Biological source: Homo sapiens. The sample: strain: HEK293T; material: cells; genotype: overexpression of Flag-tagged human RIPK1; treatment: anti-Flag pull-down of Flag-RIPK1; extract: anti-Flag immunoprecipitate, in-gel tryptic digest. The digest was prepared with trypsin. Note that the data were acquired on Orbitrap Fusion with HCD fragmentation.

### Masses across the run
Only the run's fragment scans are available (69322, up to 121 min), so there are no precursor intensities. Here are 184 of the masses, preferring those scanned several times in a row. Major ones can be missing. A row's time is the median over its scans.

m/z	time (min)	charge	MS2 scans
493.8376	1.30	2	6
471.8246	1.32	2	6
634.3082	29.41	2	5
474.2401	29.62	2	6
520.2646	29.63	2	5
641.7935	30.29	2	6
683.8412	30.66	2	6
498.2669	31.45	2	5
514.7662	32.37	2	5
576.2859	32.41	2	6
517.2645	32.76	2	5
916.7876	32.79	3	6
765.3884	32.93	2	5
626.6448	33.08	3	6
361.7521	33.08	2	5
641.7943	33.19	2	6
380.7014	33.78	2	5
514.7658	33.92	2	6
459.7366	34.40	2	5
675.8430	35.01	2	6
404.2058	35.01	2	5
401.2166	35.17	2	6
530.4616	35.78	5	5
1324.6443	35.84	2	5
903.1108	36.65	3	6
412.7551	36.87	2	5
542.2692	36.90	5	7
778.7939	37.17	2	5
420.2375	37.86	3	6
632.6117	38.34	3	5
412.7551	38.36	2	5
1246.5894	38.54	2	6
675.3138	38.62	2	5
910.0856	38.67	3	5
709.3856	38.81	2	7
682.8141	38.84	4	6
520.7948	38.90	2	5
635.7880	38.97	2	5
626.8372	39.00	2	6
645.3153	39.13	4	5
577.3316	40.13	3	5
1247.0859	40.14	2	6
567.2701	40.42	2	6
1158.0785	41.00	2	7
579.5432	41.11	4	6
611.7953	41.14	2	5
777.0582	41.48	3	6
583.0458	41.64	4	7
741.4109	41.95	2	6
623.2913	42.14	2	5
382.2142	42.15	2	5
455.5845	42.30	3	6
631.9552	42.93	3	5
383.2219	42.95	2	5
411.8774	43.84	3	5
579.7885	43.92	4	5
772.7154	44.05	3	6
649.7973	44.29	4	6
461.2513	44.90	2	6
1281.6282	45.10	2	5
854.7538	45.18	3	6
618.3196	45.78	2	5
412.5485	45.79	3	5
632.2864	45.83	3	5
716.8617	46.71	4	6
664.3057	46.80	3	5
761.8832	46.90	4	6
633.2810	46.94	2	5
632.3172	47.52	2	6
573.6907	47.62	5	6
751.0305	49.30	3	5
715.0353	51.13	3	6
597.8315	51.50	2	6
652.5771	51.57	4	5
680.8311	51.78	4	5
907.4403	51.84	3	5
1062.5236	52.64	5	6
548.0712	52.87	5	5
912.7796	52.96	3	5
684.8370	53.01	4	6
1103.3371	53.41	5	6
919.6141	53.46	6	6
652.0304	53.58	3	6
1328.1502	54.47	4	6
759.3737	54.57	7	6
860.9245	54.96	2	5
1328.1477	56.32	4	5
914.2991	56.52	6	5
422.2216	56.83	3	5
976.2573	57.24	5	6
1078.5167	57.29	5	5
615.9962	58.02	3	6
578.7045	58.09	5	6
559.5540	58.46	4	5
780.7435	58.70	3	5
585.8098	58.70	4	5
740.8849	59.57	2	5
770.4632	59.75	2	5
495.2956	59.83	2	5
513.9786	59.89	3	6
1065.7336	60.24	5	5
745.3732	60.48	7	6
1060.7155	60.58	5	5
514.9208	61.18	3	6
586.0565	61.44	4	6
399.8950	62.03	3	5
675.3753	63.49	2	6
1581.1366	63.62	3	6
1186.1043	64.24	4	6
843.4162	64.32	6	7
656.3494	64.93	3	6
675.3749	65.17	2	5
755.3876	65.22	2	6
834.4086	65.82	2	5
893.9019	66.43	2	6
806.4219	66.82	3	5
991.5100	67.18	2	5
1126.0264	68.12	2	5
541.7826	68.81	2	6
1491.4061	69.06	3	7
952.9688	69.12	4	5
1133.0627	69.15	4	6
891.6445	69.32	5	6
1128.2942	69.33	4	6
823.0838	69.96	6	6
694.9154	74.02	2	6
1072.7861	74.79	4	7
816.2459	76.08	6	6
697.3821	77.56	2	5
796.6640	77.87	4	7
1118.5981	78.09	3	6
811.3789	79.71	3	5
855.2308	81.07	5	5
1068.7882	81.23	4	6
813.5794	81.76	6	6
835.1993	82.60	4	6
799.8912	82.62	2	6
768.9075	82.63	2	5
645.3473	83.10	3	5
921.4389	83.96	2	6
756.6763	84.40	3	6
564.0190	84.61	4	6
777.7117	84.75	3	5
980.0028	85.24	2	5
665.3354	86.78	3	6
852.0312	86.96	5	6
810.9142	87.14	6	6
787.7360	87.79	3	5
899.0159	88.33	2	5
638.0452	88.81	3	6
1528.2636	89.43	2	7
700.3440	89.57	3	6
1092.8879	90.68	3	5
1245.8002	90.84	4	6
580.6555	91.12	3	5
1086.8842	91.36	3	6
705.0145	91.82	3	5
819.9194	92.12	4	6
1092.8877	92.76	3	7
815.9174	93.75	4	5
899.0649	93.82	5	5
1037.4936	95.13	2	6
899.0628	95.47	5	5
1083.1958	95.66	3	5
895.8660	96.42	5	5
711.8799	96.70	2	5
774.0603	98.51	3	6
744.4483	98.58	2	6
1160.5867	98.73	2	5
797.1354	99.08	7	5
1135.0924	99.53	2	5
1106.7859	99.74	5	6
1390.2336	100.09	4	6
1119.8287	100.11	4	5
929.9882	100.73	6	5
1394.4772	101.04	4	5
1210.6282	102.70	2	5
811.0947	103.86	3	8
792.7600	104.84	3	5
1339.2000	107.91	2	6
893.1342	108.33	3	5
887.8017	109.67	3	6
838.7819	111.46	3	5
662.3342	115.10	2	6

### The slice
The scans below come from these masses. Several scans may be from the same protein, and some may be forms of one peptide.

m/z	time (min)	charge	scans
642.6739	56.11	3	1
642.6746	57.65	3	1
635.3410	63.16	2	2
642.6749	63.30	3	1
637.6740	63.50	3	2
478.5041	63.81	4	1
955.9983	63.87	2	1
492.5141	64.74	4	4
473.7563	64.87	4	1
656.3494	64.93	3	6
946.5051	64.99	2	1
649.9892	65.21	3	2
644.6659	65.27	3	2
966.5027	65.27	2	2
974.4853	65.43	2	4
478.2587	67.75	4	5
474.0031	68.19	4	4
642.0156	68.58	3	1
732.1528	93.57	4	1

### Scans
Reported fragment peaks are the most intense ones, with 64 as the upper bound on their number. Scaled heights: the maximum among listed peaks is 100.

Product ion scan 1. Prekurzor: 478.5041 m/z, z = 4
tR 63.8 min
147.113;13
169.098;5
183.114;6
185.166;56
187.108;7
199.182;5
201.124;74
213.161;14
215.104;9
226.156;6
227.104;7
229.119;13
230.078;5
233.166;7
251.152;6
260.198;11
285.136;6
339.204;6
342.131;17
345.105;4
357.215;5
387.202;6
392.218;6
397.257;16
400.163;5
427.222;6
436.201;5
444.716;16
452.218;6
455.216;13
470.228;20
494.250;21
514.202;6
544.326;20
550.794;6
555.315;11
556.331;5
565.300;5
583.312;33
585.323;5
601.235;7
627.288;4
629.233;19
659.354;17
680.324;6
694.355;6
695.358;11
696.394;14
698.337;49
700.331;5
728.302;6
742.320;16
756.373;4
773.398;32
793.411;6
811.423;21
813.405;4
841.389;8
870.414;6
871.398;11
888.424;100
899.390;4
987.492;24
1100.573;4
Ion assignments:
888.424: y(7)
201.124: a(2)
185.166: LV-CO internal
698.337: b(6)
583.312: b(5)
773.398: y(6)
987.492: y(8)
811.423: b(7)
494.250: y(8)(2+)
544.326: y(4)
470.228: KPEN[+0.9840] internal
659.354: y(5)
342.131: PEN[+0.9840] internal
444.716: y(7)(2+)
397.257: y(3)
213.161: LV internal
147.113: y(1)
455.216: PEN[+0.9840]I internal
229.119: b(2)
871.398: y(7)-NH3
555.315: a(5)
260.198: y(2)
215.104: VD internal
227.104: PE internal
187.108: VD-CO internal
550.794: y(9)(2+)
251.152: HI internal
387.202: y(6)(2+)
339.204: b(3)-H2O
285.136: FH internal
793.411: b(7)-H2O
870.414: y(7)-H2O
226.156: KP internal
680.324: b(6)-H2O
436.201: y(7)-NH3(2+)
357.215: b(3)
400.163: DFH internal
565.300: b(5)-H2O
230.078: DN internal
345.105: DND internal
756.373: y(6)-NH3
1100.573: y(9)
Possible sequences:
1) DLKPEN[+0.9840]ILVDNDFHIK	99%
Source protein: Receptor-interacting serine/threonine-protein kinase 1 (RIPK1, Q13546)

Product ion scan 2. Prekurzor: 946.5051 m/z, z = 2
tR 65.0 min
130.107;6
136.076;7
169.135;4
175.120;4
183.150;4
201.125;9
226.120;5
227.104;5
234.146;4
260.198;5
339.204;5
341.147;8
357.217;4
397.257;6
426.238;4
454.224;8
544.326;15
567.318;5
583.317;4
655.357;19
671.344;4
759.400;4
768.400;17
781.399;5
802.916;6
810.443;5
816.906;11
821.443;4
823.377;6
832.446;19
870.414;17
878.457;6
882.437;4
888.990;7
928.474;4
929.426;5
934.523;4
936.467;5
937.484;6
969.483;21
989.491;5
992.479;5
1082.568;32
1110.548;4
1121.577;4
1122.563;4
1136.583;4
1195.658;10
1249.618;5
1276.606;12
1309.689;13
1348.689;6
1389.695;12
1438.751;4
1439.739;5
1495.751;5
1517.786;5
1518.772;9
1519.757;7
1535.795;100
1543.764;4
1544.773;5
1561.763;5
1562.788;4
Ion assignments:
1535.795: y(13)
1082.568: y(9)
969.483: y(8)
832.446: y(14)(2+)
655.357: y(11)(2+)
768.400: y(13)(2+)
870.414: y(7)
544.326: y(4)
1309.689: y(11)
816.906: b(14)(2+)
1195.658: y(10)
1518.772: y(13)-NH3
201.125: a(2)
341.147: PEN internal
888.990: y(15)(2+)
1348.689: b(12)
937.484: parent-H2O(2+)
397.257: y(3)
1495.751: b(13)
567.318: PENIL internal
227.104: PE internal
339.204: b(3)-H2O
260.198: y(2)
1517.786: y(13)-H2O
810.443: b(7)
1438.751: y(12)
583.317: b(5)
759.400: y(13)-H2O(2+)
357.217: b(3)
Possible sequences:
1) DLKPENILVD[-18.0106]NDFHIK	45%
2) DLKPENILVDND[-18.0106]FHIK	40%
Source protein: Receptor-interacting serine/threonine-protein kinase 1 (RIPK1, Q13546)

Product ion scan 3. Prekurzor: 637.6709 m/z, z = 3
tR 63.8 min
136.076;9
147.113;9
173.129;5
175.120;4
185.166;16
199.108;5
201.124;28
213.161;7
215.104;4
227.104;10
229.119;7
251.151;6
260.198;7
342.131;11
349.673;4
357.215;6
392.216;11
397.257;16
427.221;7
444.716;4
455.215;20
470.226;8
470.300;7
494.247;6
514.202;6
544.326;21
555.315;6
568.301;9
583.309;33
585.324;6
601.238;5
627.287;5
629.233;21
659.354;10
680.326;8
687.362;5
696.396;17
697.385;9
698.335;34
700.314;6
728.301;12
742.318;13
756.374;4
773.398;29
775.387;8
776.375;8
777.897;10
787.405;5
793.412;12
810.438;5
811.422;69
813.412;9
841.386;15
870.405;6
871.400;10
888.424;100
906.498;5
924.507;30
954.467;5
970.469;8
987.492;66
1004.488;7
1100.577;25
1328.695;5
Same neutral mass as scan 1, at another charge and at about the same time. The peaks in common include scan 1's y(4), y(5), y(6), y(7), y(7)(2+), y(8), y(8)(2+) and y(9).
Ion assignments:
888.424: y(7)
811.422: b(7)
987.492: y(8)
698.335: b(6)
583.309: b(5)
924.507: b(8)
773.398: y(6)
201.124: a(2)
1100.577: y(9)
544.326: y(4)
455.215: PEN[+0.9840]I internal
185.166: LV-CO internal
397.257: y(3)
793.412: b(7)-H2O
342.131: PEN[+0.9840] internal
871.400: y(7)-NH3
227.104: PE internal
659.354: y(5)
777.897: y(13)(2+)
568.301: PEN[+0.9840]IL internal
147.113: y(1)
680.326: b(6)-H2O
470.226: KPEN[+0.9840] internal
970.469: y(8)-NH3
229.119: b(2)
260.198: y(2)
213.161: LV internal
251.151: HI internal
494.247: y(8)(2+)
555.315: a(5)
357.215: b(3)
870.405: y(7)-H2O
1328.695: y(11)
906.498: b(8)-H2O
199.108: PE-CO internal
349.673: b(6)(2+)
215.104: VD internal
444.716: y(7)(2+)
756.374: y(6)-NH3
Possible sequences:
1) DLKPEN[+0.9840]ILVDNDFHIK	99%
Source protein: Receptor-interacting serine/threonine-protein kinase 1 (RIPK1, Q13546)

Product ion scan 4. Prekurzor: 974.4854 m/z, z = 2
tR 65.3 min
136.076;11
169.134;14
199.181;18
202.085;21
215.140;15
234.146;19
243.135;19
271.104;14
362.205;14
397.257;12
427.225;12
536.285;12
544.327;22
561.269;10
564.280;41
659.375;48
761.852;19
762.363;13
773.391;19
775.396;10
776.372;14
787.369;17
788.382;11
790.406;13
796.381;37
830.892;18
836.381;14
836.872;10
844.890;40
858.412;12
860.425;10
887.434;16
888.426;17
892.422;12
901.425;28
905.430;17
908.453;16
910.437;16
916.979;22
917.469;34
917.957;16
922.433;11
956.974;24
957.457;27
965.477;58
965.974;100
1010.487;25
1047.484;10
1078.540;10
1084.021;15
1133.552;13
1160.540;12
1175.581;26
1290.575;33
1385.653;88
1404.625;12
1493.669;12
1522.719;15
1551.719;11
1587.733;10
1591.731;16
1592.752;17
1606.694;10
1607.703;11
Relative to scan 3, the neutral mass is about 36.97 Da heavier. The peaks in common include scan 3's y(3), y(4) and y(6). Shifted by that mass, divided by the ion's charge: scan 3's y(13)(2+) to 796.381.
Ion assignments:
965.974: parent-NH3(2+)
965.477: parent-H2O(2+)
844.890: b(14)(2+)
796.381: y(13)(2+)
901.425: b(15)(2+)
1175.581: b(10)
544.327: y(4)
916.979: y(15)(2+)
773.391: y(6)
787.369: y(13)-H2O(2+)
908.453: y(15)-NH3(2+)
1591.731: y(13)
836.381: b(14)-NH3(2+)
776.372: b(13)(2+)
892.422: b(15)-H2O(2+)
1404.625: b(12)
397.257: y(3)
1551.719: b(13)
860.425: y(14)(2+)
Possible sequences:
1) DLKPENILVDNDFHIK with a potassium ion in place of a proton (+37.956 Da); the site is not settled	90%
Source protein: Receptor-interacting serine/threonine-protein kinase 1 (RIPK1, Q13546)

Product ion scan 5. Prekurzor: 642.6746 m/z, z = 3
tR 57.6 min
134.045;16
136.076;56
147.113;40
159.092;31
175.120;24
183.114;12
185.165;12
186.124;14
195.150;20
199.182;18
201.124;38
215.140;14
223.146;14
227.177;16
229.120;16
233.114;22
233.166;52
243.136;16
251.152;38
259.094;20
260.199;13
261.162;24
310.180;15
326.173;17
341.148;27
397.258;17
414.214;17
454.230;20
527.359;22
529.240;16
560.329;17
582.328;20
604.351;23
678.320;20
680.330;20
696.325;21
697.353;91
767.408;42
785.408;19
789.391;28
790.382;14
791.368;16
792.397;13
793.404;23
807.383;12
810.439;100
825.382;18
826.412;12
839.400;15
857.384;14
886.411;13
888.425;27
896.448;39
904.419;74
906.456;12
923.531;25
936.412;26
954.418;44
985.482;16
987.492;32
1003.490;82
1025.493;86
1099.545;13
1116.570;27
Ion assignments:
810.439: b(7)
697.353: b(6)
1003.490: y(8)
904.419: y(7)
147.113: y(1)
201.124: a(2)
789.391: y(6)
341.148: PEN internal
1116.570: y(9)
923.531: b(8)
793.404: b(7)-NH3
454.230: PENI internal
680.330: b(6)-NH3
785.408: y(13)(2+)
414.214: FH[+15.9949]I internal
560.329: y(4)
985.482: y(8)-H2O
529.240: DFH[+15.9949]I internal
229.120: b(2)
260.199: y(2)
1099.545: y(9)-NH3
886.411: y(7)-H2O
Possible sequences:
1) DLKPENILVDNDFH[+15.9949]IK	45%
2) something else	55%
Source protein: Receptor-interacting serine/threonine-protein kinase 1 (RIPK1, Q13546), if the peptide is right

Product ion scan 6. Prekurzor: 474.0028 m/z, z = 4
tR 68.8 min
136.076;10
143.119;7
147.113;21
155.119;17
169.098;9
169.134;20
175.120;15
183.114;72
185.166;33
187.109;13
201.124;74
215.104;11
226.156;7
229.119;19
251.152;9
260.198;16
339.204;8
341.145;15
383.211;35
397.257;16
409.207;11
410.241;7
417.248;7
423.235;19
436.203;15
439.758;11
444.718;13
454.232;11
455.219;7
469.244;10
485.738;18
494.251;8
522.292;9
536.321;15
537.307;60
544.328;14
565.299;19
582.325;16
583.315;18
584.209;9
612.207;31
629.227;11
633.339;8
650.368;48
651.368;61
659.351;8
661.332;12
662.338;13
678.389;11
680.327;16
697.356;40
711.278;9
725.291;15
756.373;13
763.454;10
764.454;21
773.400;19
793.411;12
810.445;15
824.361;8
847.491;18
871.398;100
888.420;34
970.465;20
Ion assignments: none
Possible sequences: unknown

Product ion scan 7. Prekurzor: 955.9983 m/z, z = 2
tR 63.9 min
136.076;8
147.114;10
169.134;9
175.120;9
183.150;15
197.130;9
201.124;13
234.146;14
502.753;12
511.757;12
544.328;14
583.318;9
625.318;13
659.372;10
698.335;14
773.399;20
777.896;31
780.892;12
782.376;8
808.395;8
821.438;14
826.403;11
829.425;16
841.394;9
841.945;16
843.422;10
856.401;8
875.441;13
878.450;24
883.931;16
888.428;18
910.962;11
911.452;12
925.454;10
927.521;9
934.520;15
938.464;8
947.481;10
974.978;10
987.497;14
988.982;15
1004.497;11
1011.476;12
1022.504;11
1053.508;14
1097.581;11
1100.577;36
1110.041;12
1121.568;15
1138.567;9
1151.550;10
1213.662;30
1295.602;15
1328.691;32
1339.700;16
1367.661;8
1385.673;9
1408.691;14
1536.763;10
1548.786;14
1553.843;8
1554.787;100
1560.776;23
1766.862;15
Same neutral mass as scan 1, at another charge and at about the same time. The peaks in common include that scan's b(5), b(6), y(1), y(4), y(6), y(7), y(8) and y(9).
Ion assignments:
1554.787: y(13)
1100.577: y(9)
1328.691: y(11)
777.896: y(13)(2+)
1213.662: y(10)
773.399: y(6)
888.428: y(7)
841.945: y(14)(2+)
1121.568: b(10)-NH3
987.497: y(8)
544.328: y(4)
698.335: b(6)
201.124: a(2)
826.403: b(14)(2+)
1536.763: y(13)-H2O
147.114: y(1)
947.481: parent-NH3(2+)
583.318: b(5)
Possible sequences:
1) DLKPEN[+0.9840]ILVDNDFHIK	99%
Source protein: Receptor-interacting serine/threonine-protein kinase 1 (RIPK1, Q13546)

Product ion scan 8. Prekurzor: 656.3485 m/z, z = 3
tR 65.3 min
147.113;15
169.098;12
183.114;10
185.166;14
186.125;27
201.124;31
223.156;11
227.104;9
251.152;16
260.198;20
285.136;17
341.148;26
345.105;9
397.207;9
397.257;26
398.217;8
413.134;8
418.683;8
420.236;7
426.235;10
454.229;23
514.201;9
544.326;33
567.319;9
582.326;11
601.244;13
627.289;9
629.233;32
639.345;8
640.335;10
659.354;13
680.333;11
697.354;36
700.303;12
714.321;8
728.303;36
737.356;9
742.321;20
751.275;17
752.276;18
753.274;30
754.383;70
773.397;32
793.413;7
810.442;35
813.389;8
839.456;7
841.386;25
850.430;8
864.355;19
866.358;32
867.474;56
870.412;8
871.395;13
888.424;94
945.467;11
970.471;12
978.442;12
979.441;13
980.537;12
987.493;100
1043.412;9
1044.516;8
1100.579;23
Ion assignments:
987.493: y(8)
888.424: y(7)
754.383: b(6)
544.326: y(4)
773.397: y(6)
201.124: a(2)
341.148: PEN internal
397.257: y(3)
1100.579: y(9)
454.229: PENI internal
260.198: y(2)
285.136: FH internal
251.152: HI internal
147.113: y(1)
659.354: y(5)
871.395: y(7)-NH3
980.537: b(8)
970.471: y(8)-NH3
223.156: HI-CO internal
640.335: b(5)
737.356: b(6)-NH3
567.319: PENIL internal
227.104: PE internal
345.105: DND internal
397.207: b(3)-NH3
398.217: FHI internal
870.412: y(7)-H2O
850.430: b(7)-NH3
Possible sequences:
1) DLK[+57.0215]PENILVDNDFHIK	50%
2) [+57.0215]-DLKPENILVDNDFHIK	15%
3) something else	35%
Source protein: Receptor-interacting serine/threonine-protein kinase 1 (RIPK1, Q13546), if the peptide is right

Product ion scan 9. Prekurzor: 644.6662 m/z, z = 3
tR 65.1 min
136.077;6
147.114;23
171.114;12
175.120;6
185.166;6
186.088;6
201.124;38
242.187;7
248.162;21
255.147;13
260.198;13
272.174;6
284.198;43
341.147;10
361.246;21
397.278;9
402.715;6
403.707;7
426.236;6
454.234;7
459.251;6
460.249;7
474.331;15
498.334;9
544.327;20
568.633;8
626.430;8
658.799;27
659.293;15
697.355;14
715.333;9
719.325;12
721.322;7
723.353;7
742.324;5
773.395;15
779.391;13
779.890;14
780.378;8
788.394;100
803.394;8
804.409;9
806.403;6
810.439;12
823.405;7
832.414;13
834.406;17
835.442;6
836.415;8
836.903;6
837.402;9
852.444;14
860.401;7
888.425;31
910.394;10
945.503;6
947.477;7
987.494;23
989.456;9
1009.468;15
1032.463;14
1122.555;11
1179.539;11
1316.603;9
Ion assignments: none
Possible sequences: no reliable match

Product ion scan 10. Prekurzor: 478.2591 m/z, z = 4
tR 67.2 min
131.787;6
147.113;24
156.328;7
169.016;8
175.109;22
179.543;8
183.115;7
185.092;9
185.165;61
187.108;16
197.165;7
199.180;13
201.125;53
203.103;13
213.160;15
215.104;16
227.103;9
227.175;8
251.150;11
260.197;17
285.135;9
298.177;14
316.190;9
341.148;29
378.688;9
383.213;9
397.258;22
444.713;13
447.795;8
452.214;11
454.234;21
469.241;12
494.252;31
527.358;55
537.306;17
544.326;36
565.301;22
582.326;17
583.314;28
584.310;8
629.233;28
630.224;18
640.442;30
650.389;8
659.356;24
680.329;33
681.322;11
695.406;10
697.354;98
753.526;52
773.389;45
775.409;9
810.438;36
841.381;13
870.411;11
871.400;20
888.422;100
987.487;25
Against scan 7, the neutral mass is about 0.97 Da lighter. Recurring here: that scan's b(5), y(1), y(4), y(6), y(7) and y(8). Shifted by that mass: scan 7's b(6) to 697.354.
Ion assignments:
888.422: y(7)
697.354: b(6)
185.165: LV-CO internal
201.125: a(2)
773.389: y(6)
544.326: y(4)
810.438: b(7)
680.329: b(6)-NH3
494.252: y(8)(2+)
341.148: PEN internal
583.314: b(5)
987.487: y(8)
147.113: y(1)
659.356: y(5)
397.258: y(3)
565.301: b(5)-H2O
454.234: PENI internal
871.400: y(7)-NH3
260.197: y(2)
215.104: VD internal
187.108: VD-CO internal
213.160: LV internal
199.180: IL-CO internal
444.713: y(7)(2+)
469.241: KPEN internal
870.411: y(7)-H2O
251.150: HI internal
227.103: PE internal
285.135: FH internal
378.688: y(6)-NH3(2+)
227.175: IL internal
Possible sequences:
1) DLKPENILVDNDFHIK	99%
Source protein: Receptor-interacting serine/threonine-protein kinase 1 (RIPK1, Q13546)

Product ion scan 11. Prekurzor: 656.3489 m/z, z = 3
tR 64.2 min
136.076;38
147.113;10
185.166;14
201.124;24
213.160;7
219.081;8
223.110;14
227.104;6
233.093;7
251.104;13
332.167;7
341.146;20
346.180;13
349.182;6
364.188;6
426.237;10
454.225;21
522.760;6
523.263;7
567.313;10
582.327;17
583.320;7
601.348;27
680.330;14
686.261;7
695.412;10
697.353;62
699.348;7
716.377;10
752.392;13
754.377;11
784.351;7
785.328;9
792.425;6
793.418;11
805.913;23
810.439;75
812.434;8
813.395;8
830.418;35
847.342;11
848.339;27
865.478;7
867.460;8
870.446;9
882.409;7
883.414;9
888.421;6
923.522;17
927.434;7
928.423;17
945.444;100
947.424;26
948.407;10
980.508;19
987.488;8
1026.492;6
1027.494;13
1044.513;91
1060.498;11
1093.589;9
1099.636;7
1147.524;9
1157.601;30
Compared with scan 10, the neutral mass is about 57.02 Da heavier. Shared peaks include that scan's b(6), b(7) and y(1). Moved by the same mass: that scan's y(4) to 601.348, y(5) to 716.377, y(6) to 830.418, y(7) to 945.444, y(8) to 1044.513.
Ion assignments:
945.444: y(7)
1044.513: y(8)
810.439: b(7)
697.353: b(6)
830.418: y(6)
1157.601: y(9)
601.348: y(4)
201.124: a(2)
805.913: y(13)(2+)
341.146: PEN internal
923.522: b(8)
928.423: y(7)-NH3
185.166: LV-CO internal
680.330: b(6)-NH3
1027.494: y(8)-NH3
793.418: b(7)-NH3
147.113: y(1)
567.313: PENIL internal
716.377: y(5)
813.395: y(6)-NH3
699.348: y(5)-NH3
523.263: y(8)(2+) isotope
927.434: y(7)-H2O
213.160: LV internal
227.104: PE internal
522.760: y(8)(2+)
349.182: b(6)(2+)
792.425: b(7)-H2O
Possible sequences:
1) DLKPENILVDNDFH[+57.0215]IK	70%
2) something else	30%
Source protein: Receptor-interacting serine/threonine-protein kinase 1 (RIPK1, Q13546), if the peptide is right

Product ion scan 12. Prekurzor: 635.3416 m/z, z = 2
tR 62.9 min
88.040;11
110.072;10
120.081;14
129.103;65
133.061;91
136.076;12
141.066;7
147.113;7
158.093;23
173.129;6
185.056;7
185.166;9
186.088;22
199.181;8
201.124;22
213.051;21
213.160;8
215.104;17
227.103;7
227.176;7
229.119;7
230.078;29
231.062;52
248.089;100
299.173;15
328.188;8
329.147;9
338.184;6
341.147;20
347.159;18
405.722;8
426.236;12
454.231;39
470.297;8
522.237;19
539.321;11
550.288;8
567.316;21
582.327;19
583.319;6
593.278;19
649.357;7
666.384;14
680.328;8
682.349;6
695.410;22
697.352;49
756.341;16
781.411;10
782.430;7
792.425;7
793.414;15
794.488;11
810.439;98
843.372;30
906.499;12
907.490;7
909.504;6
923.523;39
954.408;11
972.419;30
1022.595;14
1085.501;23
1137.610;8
Relative to scan 10, this peptide measures about 640.34 Da lighter. The peaks in common include that scan's b(5), b(6) and b(7). Moved by the same mass: scan 10's y(7) to 248.089 (y(2) here).
Ion assignments:
248.089: y(2)
810.439: b(7)
133.061: y(1)
231.062: y(2)-NH3
697.352: b(6)
923.523: b(8)
454.231: PENI internal
230.078: y(2)-H2O
201.124: a(2)
567.316: PENIL internal
341.147: PEN internal
347.159: y(3)
215.104: VD internal
793.414: b(7)-NH3
1022.595: b(9)
666.384: PENILV internal
906.499: b(8)-NH3
88.040: a(1)
329.147: y(3)-H2O
185.166: LV-CO internal
405.722: b(7)(2+)
199.181: IL-CO internal
328.188: LVD internal
213.160: LV internal
1137.610: b(10)
680.328: b(6)-NH3
227.176: IL internal
229.119: b(2)
792.425: b(7)-H2O
227.103: PE internal
583.319: b(5)
Possible sequences:
1) DLKPENILVDN	99%
Source protein: Receptor-interacting serine/threonine-protein kinase 1 (RIPK1, Q13546)

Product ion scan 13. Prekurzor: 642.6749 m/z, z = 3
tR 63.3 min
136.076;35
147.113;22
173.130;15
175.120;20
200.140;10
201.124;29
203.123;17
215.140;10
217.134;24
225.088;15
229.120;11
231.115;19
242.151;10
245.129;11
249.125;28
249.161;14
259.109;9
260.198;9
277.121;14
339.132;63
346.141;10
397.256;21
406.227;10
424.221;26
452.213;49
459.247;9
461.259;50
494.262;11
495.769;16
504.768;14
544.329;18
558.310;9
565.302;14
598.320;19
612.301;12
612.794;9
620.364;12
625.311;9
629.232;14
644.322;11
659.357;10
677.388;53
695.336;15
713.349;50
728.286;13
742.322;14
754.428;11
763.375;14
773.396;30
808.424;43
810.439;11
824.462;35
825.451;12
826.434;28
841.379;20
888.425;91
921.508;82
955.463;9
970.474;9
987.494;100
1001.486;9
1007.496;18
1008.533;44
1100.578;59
Against scan 10, the neutral mass is about 16.00 Da heavier. Shared peaks include scan 10's y(1), y(2), y(3), y(4), y(5), y(6), y(7) and y(8). Moved by the same mass: that scan's b(6) to 713.349, b(7) to 826.434.
Ion assignments:
987.494: y(8)
888.425: y(7)
921.508: b(8)-H2O
1100.578: y(9)
713.349: b(6)
461.259: b(8)-H2O(2+)
808.424: b(7)-H2O
773.396: y(6)
201.124: a(2)
826.434: b(7)
147.113: y(1)
397.256: y(3)
544.329: y(4)
695.336: b(6)-H2O
229.120: b(2)
659.357: y(5)
242.151: KP[+15.9949] internal
970.474: y(8)-NH3
260.198: y(2)
Possible sequences:
1) DLKP[+15.9949]ENILVDNDFHIK	70%
2) something else	30%
Source protein: Receptor-interacting serine/threonine-protein kinase 1 (RIPK1, Q13546), if the peptide is right

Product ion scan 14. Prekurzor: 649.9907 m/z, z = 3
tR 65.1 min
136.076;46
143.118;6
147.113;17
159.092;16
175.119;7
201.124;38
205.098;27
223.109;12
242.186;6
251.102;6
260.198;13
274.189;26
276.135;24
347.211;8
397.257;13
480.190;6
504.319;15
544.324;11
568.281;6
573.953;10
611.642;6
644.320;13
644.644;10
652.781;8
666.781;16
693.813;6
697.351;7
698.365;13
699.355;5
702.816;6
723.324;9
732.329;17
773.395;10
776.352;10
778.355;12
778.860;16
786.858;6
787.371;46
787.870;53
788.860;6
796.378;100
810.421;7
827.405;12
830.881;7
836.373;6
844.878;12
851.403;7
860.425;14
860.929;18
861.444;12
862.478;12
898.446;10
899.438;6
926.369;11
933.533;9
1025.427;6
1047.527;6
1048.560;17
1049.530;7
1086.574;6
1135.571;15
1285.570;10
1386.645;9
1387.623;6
Against scan 10, this peptide measures about 37.94 Da heavier. Recurring here: that scan's b(6), b(7), y(1), y(2), y(3), y(4) and y(6). Shifted by that mass: scan 10's y(7) to 926.369, y(8) to 1025.427.
Ion assignments:
796.378: y(13)(2+)
787.870: y(13)-NH3(2+)
787.371: y(13)-H2O(2+)
201.124: a(2)
860.929: y(14)(2+) isotope
147.113: y(1)
860.425: y(14)(2+)
260.198: y(2)
397.257: y(3)
644.320: parent-NH3(3+)
844.878: b(14)(2+)
544.324: y(4)
926.369: y(7)
776.352: b(13)(2+)
573.953: y(14)(3+)
773.395: y(6)
1386.645: b(12)-H2O
851.403: y(14)-H2O(2+)
810.421: b(7)
697.351: b(6)
693.813: b(12)-H2O(2+)
1387.623: b(12)-NH3
836.373: b(14)-NH3(2+)
702.816: b(12)(2+)
1025.427: y(8)
611.642: y(15)(3+)
242.186: y(2)-H2O
Possible sequences:
1) DLKPENILVDNDFHIK and a calcium ion in place of two protons (+37.947 Da), position not fixed by the fragments	90%
Source protein: Receptor-interacting serine/threonine-protein kinase 1 (RIPK1, Q13546)

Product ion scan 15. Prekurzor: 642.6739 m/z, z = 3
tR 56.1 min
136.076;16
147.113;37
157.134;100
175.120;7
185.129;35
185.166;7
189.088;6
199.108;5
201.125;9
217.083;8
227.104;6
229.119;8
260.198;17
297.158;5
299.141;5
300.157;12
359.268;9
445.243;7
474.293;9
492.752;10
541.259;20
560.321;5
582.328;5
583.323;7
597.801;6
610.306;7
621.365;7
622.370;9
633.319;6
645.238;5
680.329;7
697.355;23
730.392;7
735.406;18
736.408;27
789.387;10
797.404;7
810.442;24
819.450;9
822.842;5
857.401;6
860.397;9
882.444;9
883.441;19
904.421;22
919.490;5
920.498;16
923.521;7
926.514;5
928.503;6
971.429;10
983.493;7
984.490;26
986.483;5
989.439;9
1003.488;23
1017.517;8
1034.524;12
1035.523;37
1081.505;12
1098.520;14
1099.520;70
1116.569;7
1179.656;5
Compared with scan 10, this peptide measures about 15.99 Da heavier. The peaks in common include that scan's b(6), b(7), y(1) and y(2). Shifted by that mass: that scan's y(4) to 560.321, y(6) to 789.387, y(7) to 904.421, y(8) to 1003.488.
Ion assignments:
147.113: y(1)
810.442: b(7)
697.355: b(6)
1003.488: y(8)
904.421: y(7)
260.198: y(2)
789.387: y(6)
201.125: a(2)
229.119: b(2)
1116.569: y(9)
680.329: b(6)-NH3
923.521: b(8)
560.321: y(4)
Possible sequences:
1) DLKPENILVDNDFH[+15.9949]IK	75%
2) something else	25%
Source protein: Receptor-interacting serine/threonine-protein kinase 1 (RIPK1, Q13546), if the peptide is right

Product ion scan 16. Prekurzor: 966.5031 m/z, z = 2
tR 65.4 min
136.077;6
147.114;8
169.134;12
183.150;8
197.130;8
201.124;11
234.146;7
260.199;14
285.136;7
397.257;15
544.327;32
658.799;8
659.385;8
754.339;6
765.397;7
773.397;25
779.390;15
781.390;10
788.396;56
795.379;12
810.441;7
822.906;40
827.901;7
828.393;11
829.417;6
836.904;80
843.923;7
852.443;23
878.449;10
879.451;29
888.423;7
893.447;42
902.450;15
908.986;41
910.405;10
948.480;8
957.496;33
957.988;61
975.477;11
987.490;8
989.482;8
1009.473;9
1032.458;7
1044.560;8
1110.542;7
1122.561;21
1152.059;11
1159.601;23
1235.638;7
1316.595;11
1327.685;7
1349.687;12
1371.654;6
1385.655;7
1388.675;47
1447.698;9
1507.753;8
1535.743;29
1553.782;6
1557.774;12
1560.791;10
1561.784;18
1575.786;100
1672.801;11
Against scan 10, this peptide measures about 21.98 Da heavier. Shared peaks include scan 10's b(7), y(1), y(2), y(3), y(4) and y(6). Moved by the same mass: that scan's y(7) to 910.405, y(8) to 1009.473.
Ion assignments:
1575.786: y(13)
836.904: b(14)(2+)
957.988: parent-NH3(2+)
788.396: y(13)(2+)
1388.675: b(12)
893.447: b(15)(2+)
908.986: y(15)(2+)
957.496: parent-H2O(2+)
544.327: y(4)
1535.743: b(13)
773.397: y(6)
852.443: y(14)(2+)
1159.601: b(10)
1122.561: y(9)
779.390: y(13)-H2O(2+)
397.257: y(3)
260.199: y(2)
1557.774: y(13)-H2O
1349.687: y(11)
201.124: a(2)
828.393: b(14)-NH3(2+)
1672.801: b(14)
910.405: y(7)
1009.473: y(8)
1507.753: a(13)
147.114: y(1)
810.441: b(7)
1235.638: y(10)
827.901: b(14)-H2O(2+)
285.136: FH internal
843.923: y(14)-NH3(2+)
1371.654: b(12)-NH3
Possible sequences:
1) DLKPENILVDNDFHIK with a sodium ion in place of a proton (+21.982 Da); the site is not settled	90%
Source protein: Receptor-interacting serine/threonine-protein kinase 1 (RIPK1, Q13546)

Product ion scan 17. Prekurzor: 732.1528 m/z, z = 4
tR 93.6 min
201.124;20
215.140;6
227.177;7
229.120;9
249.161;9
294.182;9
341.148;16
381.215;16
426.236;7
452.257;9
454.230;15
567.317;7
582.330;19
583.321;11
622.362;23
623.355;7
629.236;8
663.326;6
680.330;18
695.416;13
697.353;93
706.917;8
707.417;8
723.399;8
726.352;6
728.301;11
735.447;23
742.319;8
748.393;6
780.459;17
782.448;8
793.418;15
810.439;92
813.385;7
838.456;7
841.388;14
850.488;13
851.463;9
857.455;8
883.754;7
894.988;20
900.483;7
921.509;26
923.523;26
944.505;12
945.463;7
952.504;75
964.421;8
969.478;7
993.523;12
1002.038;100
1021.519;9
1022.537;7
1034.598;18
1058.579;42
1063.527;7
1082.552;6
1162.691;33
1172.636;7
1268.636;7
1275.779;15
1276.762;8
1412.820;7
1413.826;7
Compared with scan 10, the neutral mass is about 1015.57 Da heavier. The peaks in common include scan 10's b(6) and b(7). Shifted by that mass, divided by the ion's charge: that scan's y(1) to 1162.691 (y(11) here), y(2) to 1275.779 (y(12) here), y(3) to 1412.820 (y(13) here), y(7)(2+) to 952.504 (y(17)(2+) here), y(8)(2+) to 1002.038 (y(18)(2+) here).
Ion assignments:
1002.038: y(18)(2+)
697.353: b(6)
810.439: b(7)
952.504: y(17)(2+)
1058.579: y(19)(2+)
1162.691: y(11)
921.509: y(9)
923.523: b(8)
622.362: y(6)
735.447: y(7)
894.988: y(16)(2+)
201.124: a(2)
1034.598: y(10)
680.330: b(6)-NH3
780.459: y(14)(2+)
381.215: y(3)
341.148: PEN internal
454.230: PENI internal
793.418: b(7)-NH3
1275.779: y(12)
993.523: y(18)-NH3(2+)
452.257: y(4)
229.120: b(2)
294.182: y(2)
707.417: y(13)(2+) isotope
706.917: y(13)(2+)
782.448: a(7)
567.317: PENIL internal
227.177: IL internal
1413.826: y(13) isotope
1412.820: y(13)
Possible sequences:
1) DLKPENILVDNDFHIKIADLGLASFK	99%
Source protein: Receptor-interacting serine/threonine-protein kinase 1 (RIPK1, Q13546)

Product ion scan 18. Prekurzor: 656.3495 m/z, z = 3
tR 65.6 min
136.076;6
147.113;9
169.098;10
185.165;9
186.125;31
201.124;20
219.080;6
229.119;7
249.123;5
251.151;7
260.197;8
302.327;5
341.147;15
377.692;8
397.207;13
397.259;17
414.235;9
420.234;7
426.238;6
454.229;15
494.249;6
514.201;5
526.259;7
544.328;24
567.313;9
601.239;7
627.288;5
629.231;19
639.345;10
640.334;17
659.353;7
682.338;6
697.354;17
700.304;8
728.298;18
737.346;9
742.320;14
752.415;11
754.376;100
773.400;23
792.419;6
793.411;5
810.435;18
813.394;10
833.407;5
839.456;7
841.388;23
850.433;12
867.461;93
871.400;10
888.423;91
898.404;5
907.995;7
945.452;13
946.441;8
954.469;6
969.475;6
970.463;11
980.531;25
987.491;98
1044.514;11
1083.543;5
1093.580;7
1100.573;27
Compared with scan 10, the neutral mass is about 57.02 Da heavier. The peaks in common include that scan's y(2), y(3), y(4), y(5), y(6), y(7), y(8) and y(8)(2+). Moved by the same mass: that scan's b(5) to 640.334, b(6) to 754.376, b(7) to 867.461.
Ion assignments:
754.376: b(6)
987.491: y(8)
867.461: b(7)
888.423: y(7)
1100.573: y(9)
544.328: y(4)
773.400: y(6)
201.124: a(2)
640.334: b(5)
397.259: y(3)
341.147: PEN internal
454.229: PENI internal
397.207: b(3)-NH3
850.433: b(7)-NH3
970.463: y(8)-NH3
871.400: y(7)-NH3
567.313: PENIL internal
147.113: y(1)
414.235: b(3)
737.346: b(6)-NH3
377.692: b(6)(2+)
260.197: y(2)
251.151: HI internal
659.353: y(5)
229.119: b(2)
494.249: y(8)(2+)
969.475: y(8)-H2O
1083.543: y(9)-NH3
Possible sequences:
1) DLK[+57.0215]PENILVDNDFHIK	70%
2) [+57.0215]-DLKPENILVDNDFHIK	5%
3) something else	25%
Source protein: Receptor-interacting serine/threonine-protein kinase 1 (RIPK1, Q13546), if the peptide is right

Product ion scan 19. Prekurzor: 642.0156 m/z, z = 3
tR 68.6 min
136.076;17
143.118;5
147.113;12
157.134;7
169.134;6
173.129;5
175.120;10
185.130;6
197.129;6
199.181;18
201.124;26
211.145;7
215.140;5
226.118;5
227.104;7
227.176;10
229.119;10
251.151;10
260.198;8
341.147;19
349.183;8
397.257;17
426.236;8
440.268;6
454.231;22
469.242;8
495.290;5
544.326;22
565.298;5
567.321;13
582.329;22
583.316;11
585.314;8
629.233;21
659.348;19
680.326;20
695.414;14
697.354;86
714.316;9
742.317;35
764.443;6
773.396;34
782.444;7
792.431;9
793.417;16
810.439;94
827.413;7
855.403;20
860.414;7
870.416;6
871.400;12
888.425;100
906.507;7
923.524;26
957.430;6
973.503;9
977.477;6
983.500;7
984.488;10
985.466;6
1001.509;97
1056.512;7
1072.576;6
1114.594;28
Ion assignments: none
Possible sequences: not identified

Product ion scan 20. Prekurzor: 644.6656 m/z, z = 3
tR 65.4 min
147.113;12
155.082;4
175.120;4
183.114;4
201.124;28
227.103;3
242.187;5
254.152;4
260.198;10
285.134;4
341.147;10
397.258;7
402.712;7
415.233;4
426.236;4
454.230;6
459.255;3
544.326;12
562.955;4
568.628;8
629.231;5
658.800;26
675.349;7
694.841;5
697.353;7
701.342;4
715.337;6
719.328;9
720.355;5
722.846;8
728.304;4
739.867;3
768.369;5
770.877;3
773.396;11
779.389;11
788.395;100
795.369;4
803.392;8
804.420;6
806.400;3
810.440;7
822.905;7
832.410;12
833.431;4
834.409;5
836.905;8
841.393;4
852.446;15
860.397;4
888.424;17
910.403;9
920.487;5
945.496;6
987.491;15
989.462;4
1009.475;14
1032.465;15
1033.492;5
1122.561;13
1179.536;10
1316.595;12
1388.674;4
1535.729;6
Ion assignments: none
Possible sequences: no peptide assigned

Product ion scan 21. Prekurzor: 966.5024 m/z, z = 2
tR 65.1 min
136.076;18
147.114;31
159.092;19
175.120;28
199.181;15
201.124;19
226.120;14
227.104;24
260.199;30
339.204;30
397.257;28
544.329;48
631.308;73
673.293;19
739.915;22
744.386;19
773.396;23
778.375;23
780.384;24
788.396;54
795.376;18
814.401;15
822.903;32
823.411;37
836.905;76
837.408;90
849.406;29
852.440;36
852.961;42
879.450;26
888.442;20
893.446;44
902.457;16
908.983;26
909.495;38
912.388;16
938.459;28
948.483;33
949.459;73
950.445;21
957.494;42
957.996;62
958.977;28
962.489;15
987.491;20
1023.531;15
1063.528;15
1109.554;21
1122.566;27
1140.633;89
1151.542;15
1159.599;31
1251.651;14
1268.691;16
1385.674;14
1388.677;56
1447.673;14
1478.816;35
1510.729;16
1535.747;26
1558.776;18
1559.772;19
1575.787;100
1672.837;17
The same precursor as scan 16 and at about the same time. Shared peaks include that scan's y(3), y(4), y(6), y(9), y(13), y(13)(2+), y(14)(2+) and y(15)(2+).
Ion assignments:
1575.787: y(13)
837.408: b(14)(2+) isotope
836.905: b(14)(2+)
957.996: parent-NH3(2+)
1388.677: b(12)
788.396: y(13)(2+)
544.329: y(4)
893.446: b(15)(2+)
957.494: parent-H2O(2+)
852.440: y(14)(2+)
1159.599: b(10)
147.114: y(1)
260.199: y(2)
339.204: b(3)-H2O
397.257: y(3)
1122.566: y(9)
1535.747: b(13)
908.983: y(15)(2+)
227.104: PE internal
773.396: y(6)
201.124: a(2)
1559.772: y(13)-NH3 isotope
1558.776: y(13)-NH3
Possible sequences:
1) DLKPENILVDNDFHIK with a sodium ion in place of a proton (+21.982 Da) (unlocalised)	90%
Source protein: Receptor-interacting serine/threonine-protein kinase 1 (RIPK1, Q13546)

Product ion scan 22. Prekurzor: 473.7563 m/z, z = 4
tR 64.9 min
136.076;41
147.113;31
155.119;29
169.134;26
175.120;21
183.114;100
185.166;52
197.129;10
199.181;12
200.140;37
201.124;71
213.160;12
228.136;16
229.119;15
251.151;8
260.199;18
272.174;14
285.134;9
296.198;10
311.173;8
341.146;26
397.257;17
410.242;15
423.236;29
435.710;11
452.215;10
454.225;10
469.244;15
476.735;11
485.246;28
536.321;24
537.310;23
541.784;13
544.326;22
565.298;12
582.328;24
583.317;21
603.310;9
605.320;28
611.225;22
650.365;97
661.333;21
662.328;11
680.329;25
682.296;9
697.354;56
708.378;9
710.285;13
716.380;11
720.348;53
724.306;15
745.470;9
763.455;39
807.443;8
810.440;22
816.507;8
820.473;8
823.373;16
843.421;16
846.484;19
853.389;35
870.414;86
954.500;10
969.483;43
Ion assignments:
870.414: y(7)
201.124: a(2)
697.354: b(6)
969.483: y(8)
853.389: y(7)-NH3
147.113: y(1)
485.246: y(8)(2+)
341.146: PEN internal
680.329: b(6)-NH3
810.440: b(7)
544.326: y(4)
260.199: y(2)
397.257: y(3)
229.119: b(2)
469.244: KPEN internal
541.784: y(9)(2+)
565.298: b(5)-H2O
476.735: y(8)-NH3(2+)
435.710: y(7)(2+)
Possible sequences:
1) DLKPENILVD[-18.0106]NDFHIK	45%
2) DLKPENILVDND[-18.0106]FHIK	45%
Source protein: Receptor-interacting serine/threonine-protein kinase 1 (RIPK1, Q13546)

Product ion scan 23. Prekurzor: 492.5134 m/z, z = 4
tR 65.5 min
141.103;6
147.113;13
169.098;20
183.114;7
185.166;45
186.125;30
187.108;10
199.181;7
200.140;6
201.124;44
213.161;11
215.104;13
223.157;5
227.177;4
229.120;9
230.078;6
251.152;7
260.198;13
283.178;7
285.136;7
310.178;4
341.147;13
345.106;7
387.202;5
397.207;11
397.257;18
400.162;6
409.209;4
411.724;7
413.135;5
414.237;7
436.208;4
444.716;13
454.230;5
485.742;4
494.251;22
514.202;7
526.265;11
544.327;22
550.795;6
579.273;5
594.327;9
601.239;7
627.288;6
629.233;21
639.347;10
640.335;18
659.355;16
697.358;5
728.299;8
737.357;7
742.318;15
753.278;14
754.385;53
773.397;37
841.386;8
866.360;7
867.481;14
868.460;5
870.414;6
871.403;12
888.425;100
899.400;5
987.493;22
Relative to scan 10, the neutral mass is about 57.02 Da heavier. Shared peaks include that scan's y(3), y(4), y(5), y(6), y(7), y(7)(2+), y(8) and y(8)(2+). Shifted by that mass: scan 10's b(5) to 640.335.
Ion assignments:
888.425: y(7)
185.166: LV-CO internal
201.124: a(2)
773.397: y(6)
987.493: y(8)
494.251: y(8)(2+)
544.327: y(4)
640.335: b(5)
397.257: y(3)
659.355: y(5)
444.716: y(7)(2+)
260.198: y(2)
341.147: PEN internal
215.104: VD internal
147.113: y(1)
871.403: y(7)-NH3
213.161: LV internal
397.207: b(3)-NH3
526.265: K[+57.0215]PEN internal
187.108: VD-CO internal
229.120: b(2)
199.181: IL-CO internal
283.178: K[+57.0215]P internal
251.152: HI internal
737.357: b(6)-NH3
285.136: FH internal
414.237: b(3)
345.106: DND internal
870.414: y(7)-H2O
230.078: DN internal
550.795: y(9)(2+)
400.162: DFH internal
387.202: y(6)(2+)
454.230: PENI internal
223.157: HI-CO internal
227.177: IL internal
485.742: y(8)-NH3(2+)
Possible sequences:
1) DLK[+57.0215]PENILVDNDFHIK	60%
2) [+57.0215]-DLKPENILVDNDFHIK	10%
3) something else	30%
Source protein: Receptor-interacting serine/threonine-protein kinase 1 (RIPK1, Q13546), if the peptide is right

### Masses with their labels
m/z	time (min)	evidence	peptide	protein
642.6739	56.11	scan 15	DLKPENILVDNDFH[+15.9949]IK (uncertain)	RIPK1, if the peptide is right
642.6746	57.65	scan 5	DLKPENILVDNDFH[+15.9949]IK (only a guess)	RIPK1, if the peptide is right
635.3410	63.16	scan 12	DLKPENILVDN	RIPK1
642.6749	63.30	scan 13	DLKP[+15.9949]ENILVDNDFHIK (uncertain)	RIPK1, if the peptide is right
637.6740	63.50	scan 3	DLKPEN[+0.9840]ILVDNDFHIK	RIPK1
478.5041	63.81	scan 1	DLKPEN[+0.9840]ILVDNDFHIK	RIPK1
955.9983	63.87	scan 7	DLKPEN[+0.9840]ILVDNDFHIK	RIPK1
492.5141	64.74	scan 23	DLK[+57.0215]PENILVDNDFHIK (uncertain)	RIPK1, if the peptide is right
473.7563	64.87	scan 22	DLKPENILVD[-18.0106]NDFHIK (site uncertain)	RIPK1
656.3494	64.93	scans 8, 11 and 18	DLKPENILVDNDFH[+57.0215]IK (uncertain)	RIPK1, if the peptide is right
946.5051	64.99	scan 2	DLKPENILVD[-18.0106]NDFHIK (site uncertain)	RIPK1
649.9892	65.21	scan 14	DLKPENILVDNDFHIK + a calcium ion in place of two protons (+37.947 Da) (site open)	RIPK1
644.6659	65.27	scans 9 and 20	unknown	-
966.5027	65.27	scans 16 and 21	DLKPENILVDNDFHIK plus a sodium ion in place of a proton (+21.982 Da), site not determined	RIPK1
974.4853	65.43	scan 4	DLKPENILVDNDFHIK and a potassium ion in place of a proton (+37.956 Da), position not fixed by the fragments	RIPK1
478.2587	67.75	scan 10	DLKPENILVDNDFHIK	RIPK1
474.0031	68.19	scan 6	unknown	-
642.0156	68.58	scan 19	unknown	-
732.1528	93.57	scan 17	DLKPENILVDNDFHIKIADLGLASFK	RIPK1

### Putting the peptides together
- Scans 1, 2, 3, 4, 7, 10, 12, 14, 16, 17, 21 and 22: 3 peptides of Receptor-interacting serine/threonine-protein kinase 1 (RIPK1, Q13546). These scans cover residues 138-163 of its 671 residues. Scans 5, 8, 11, 13, 15, 18 and 23 may belong here too.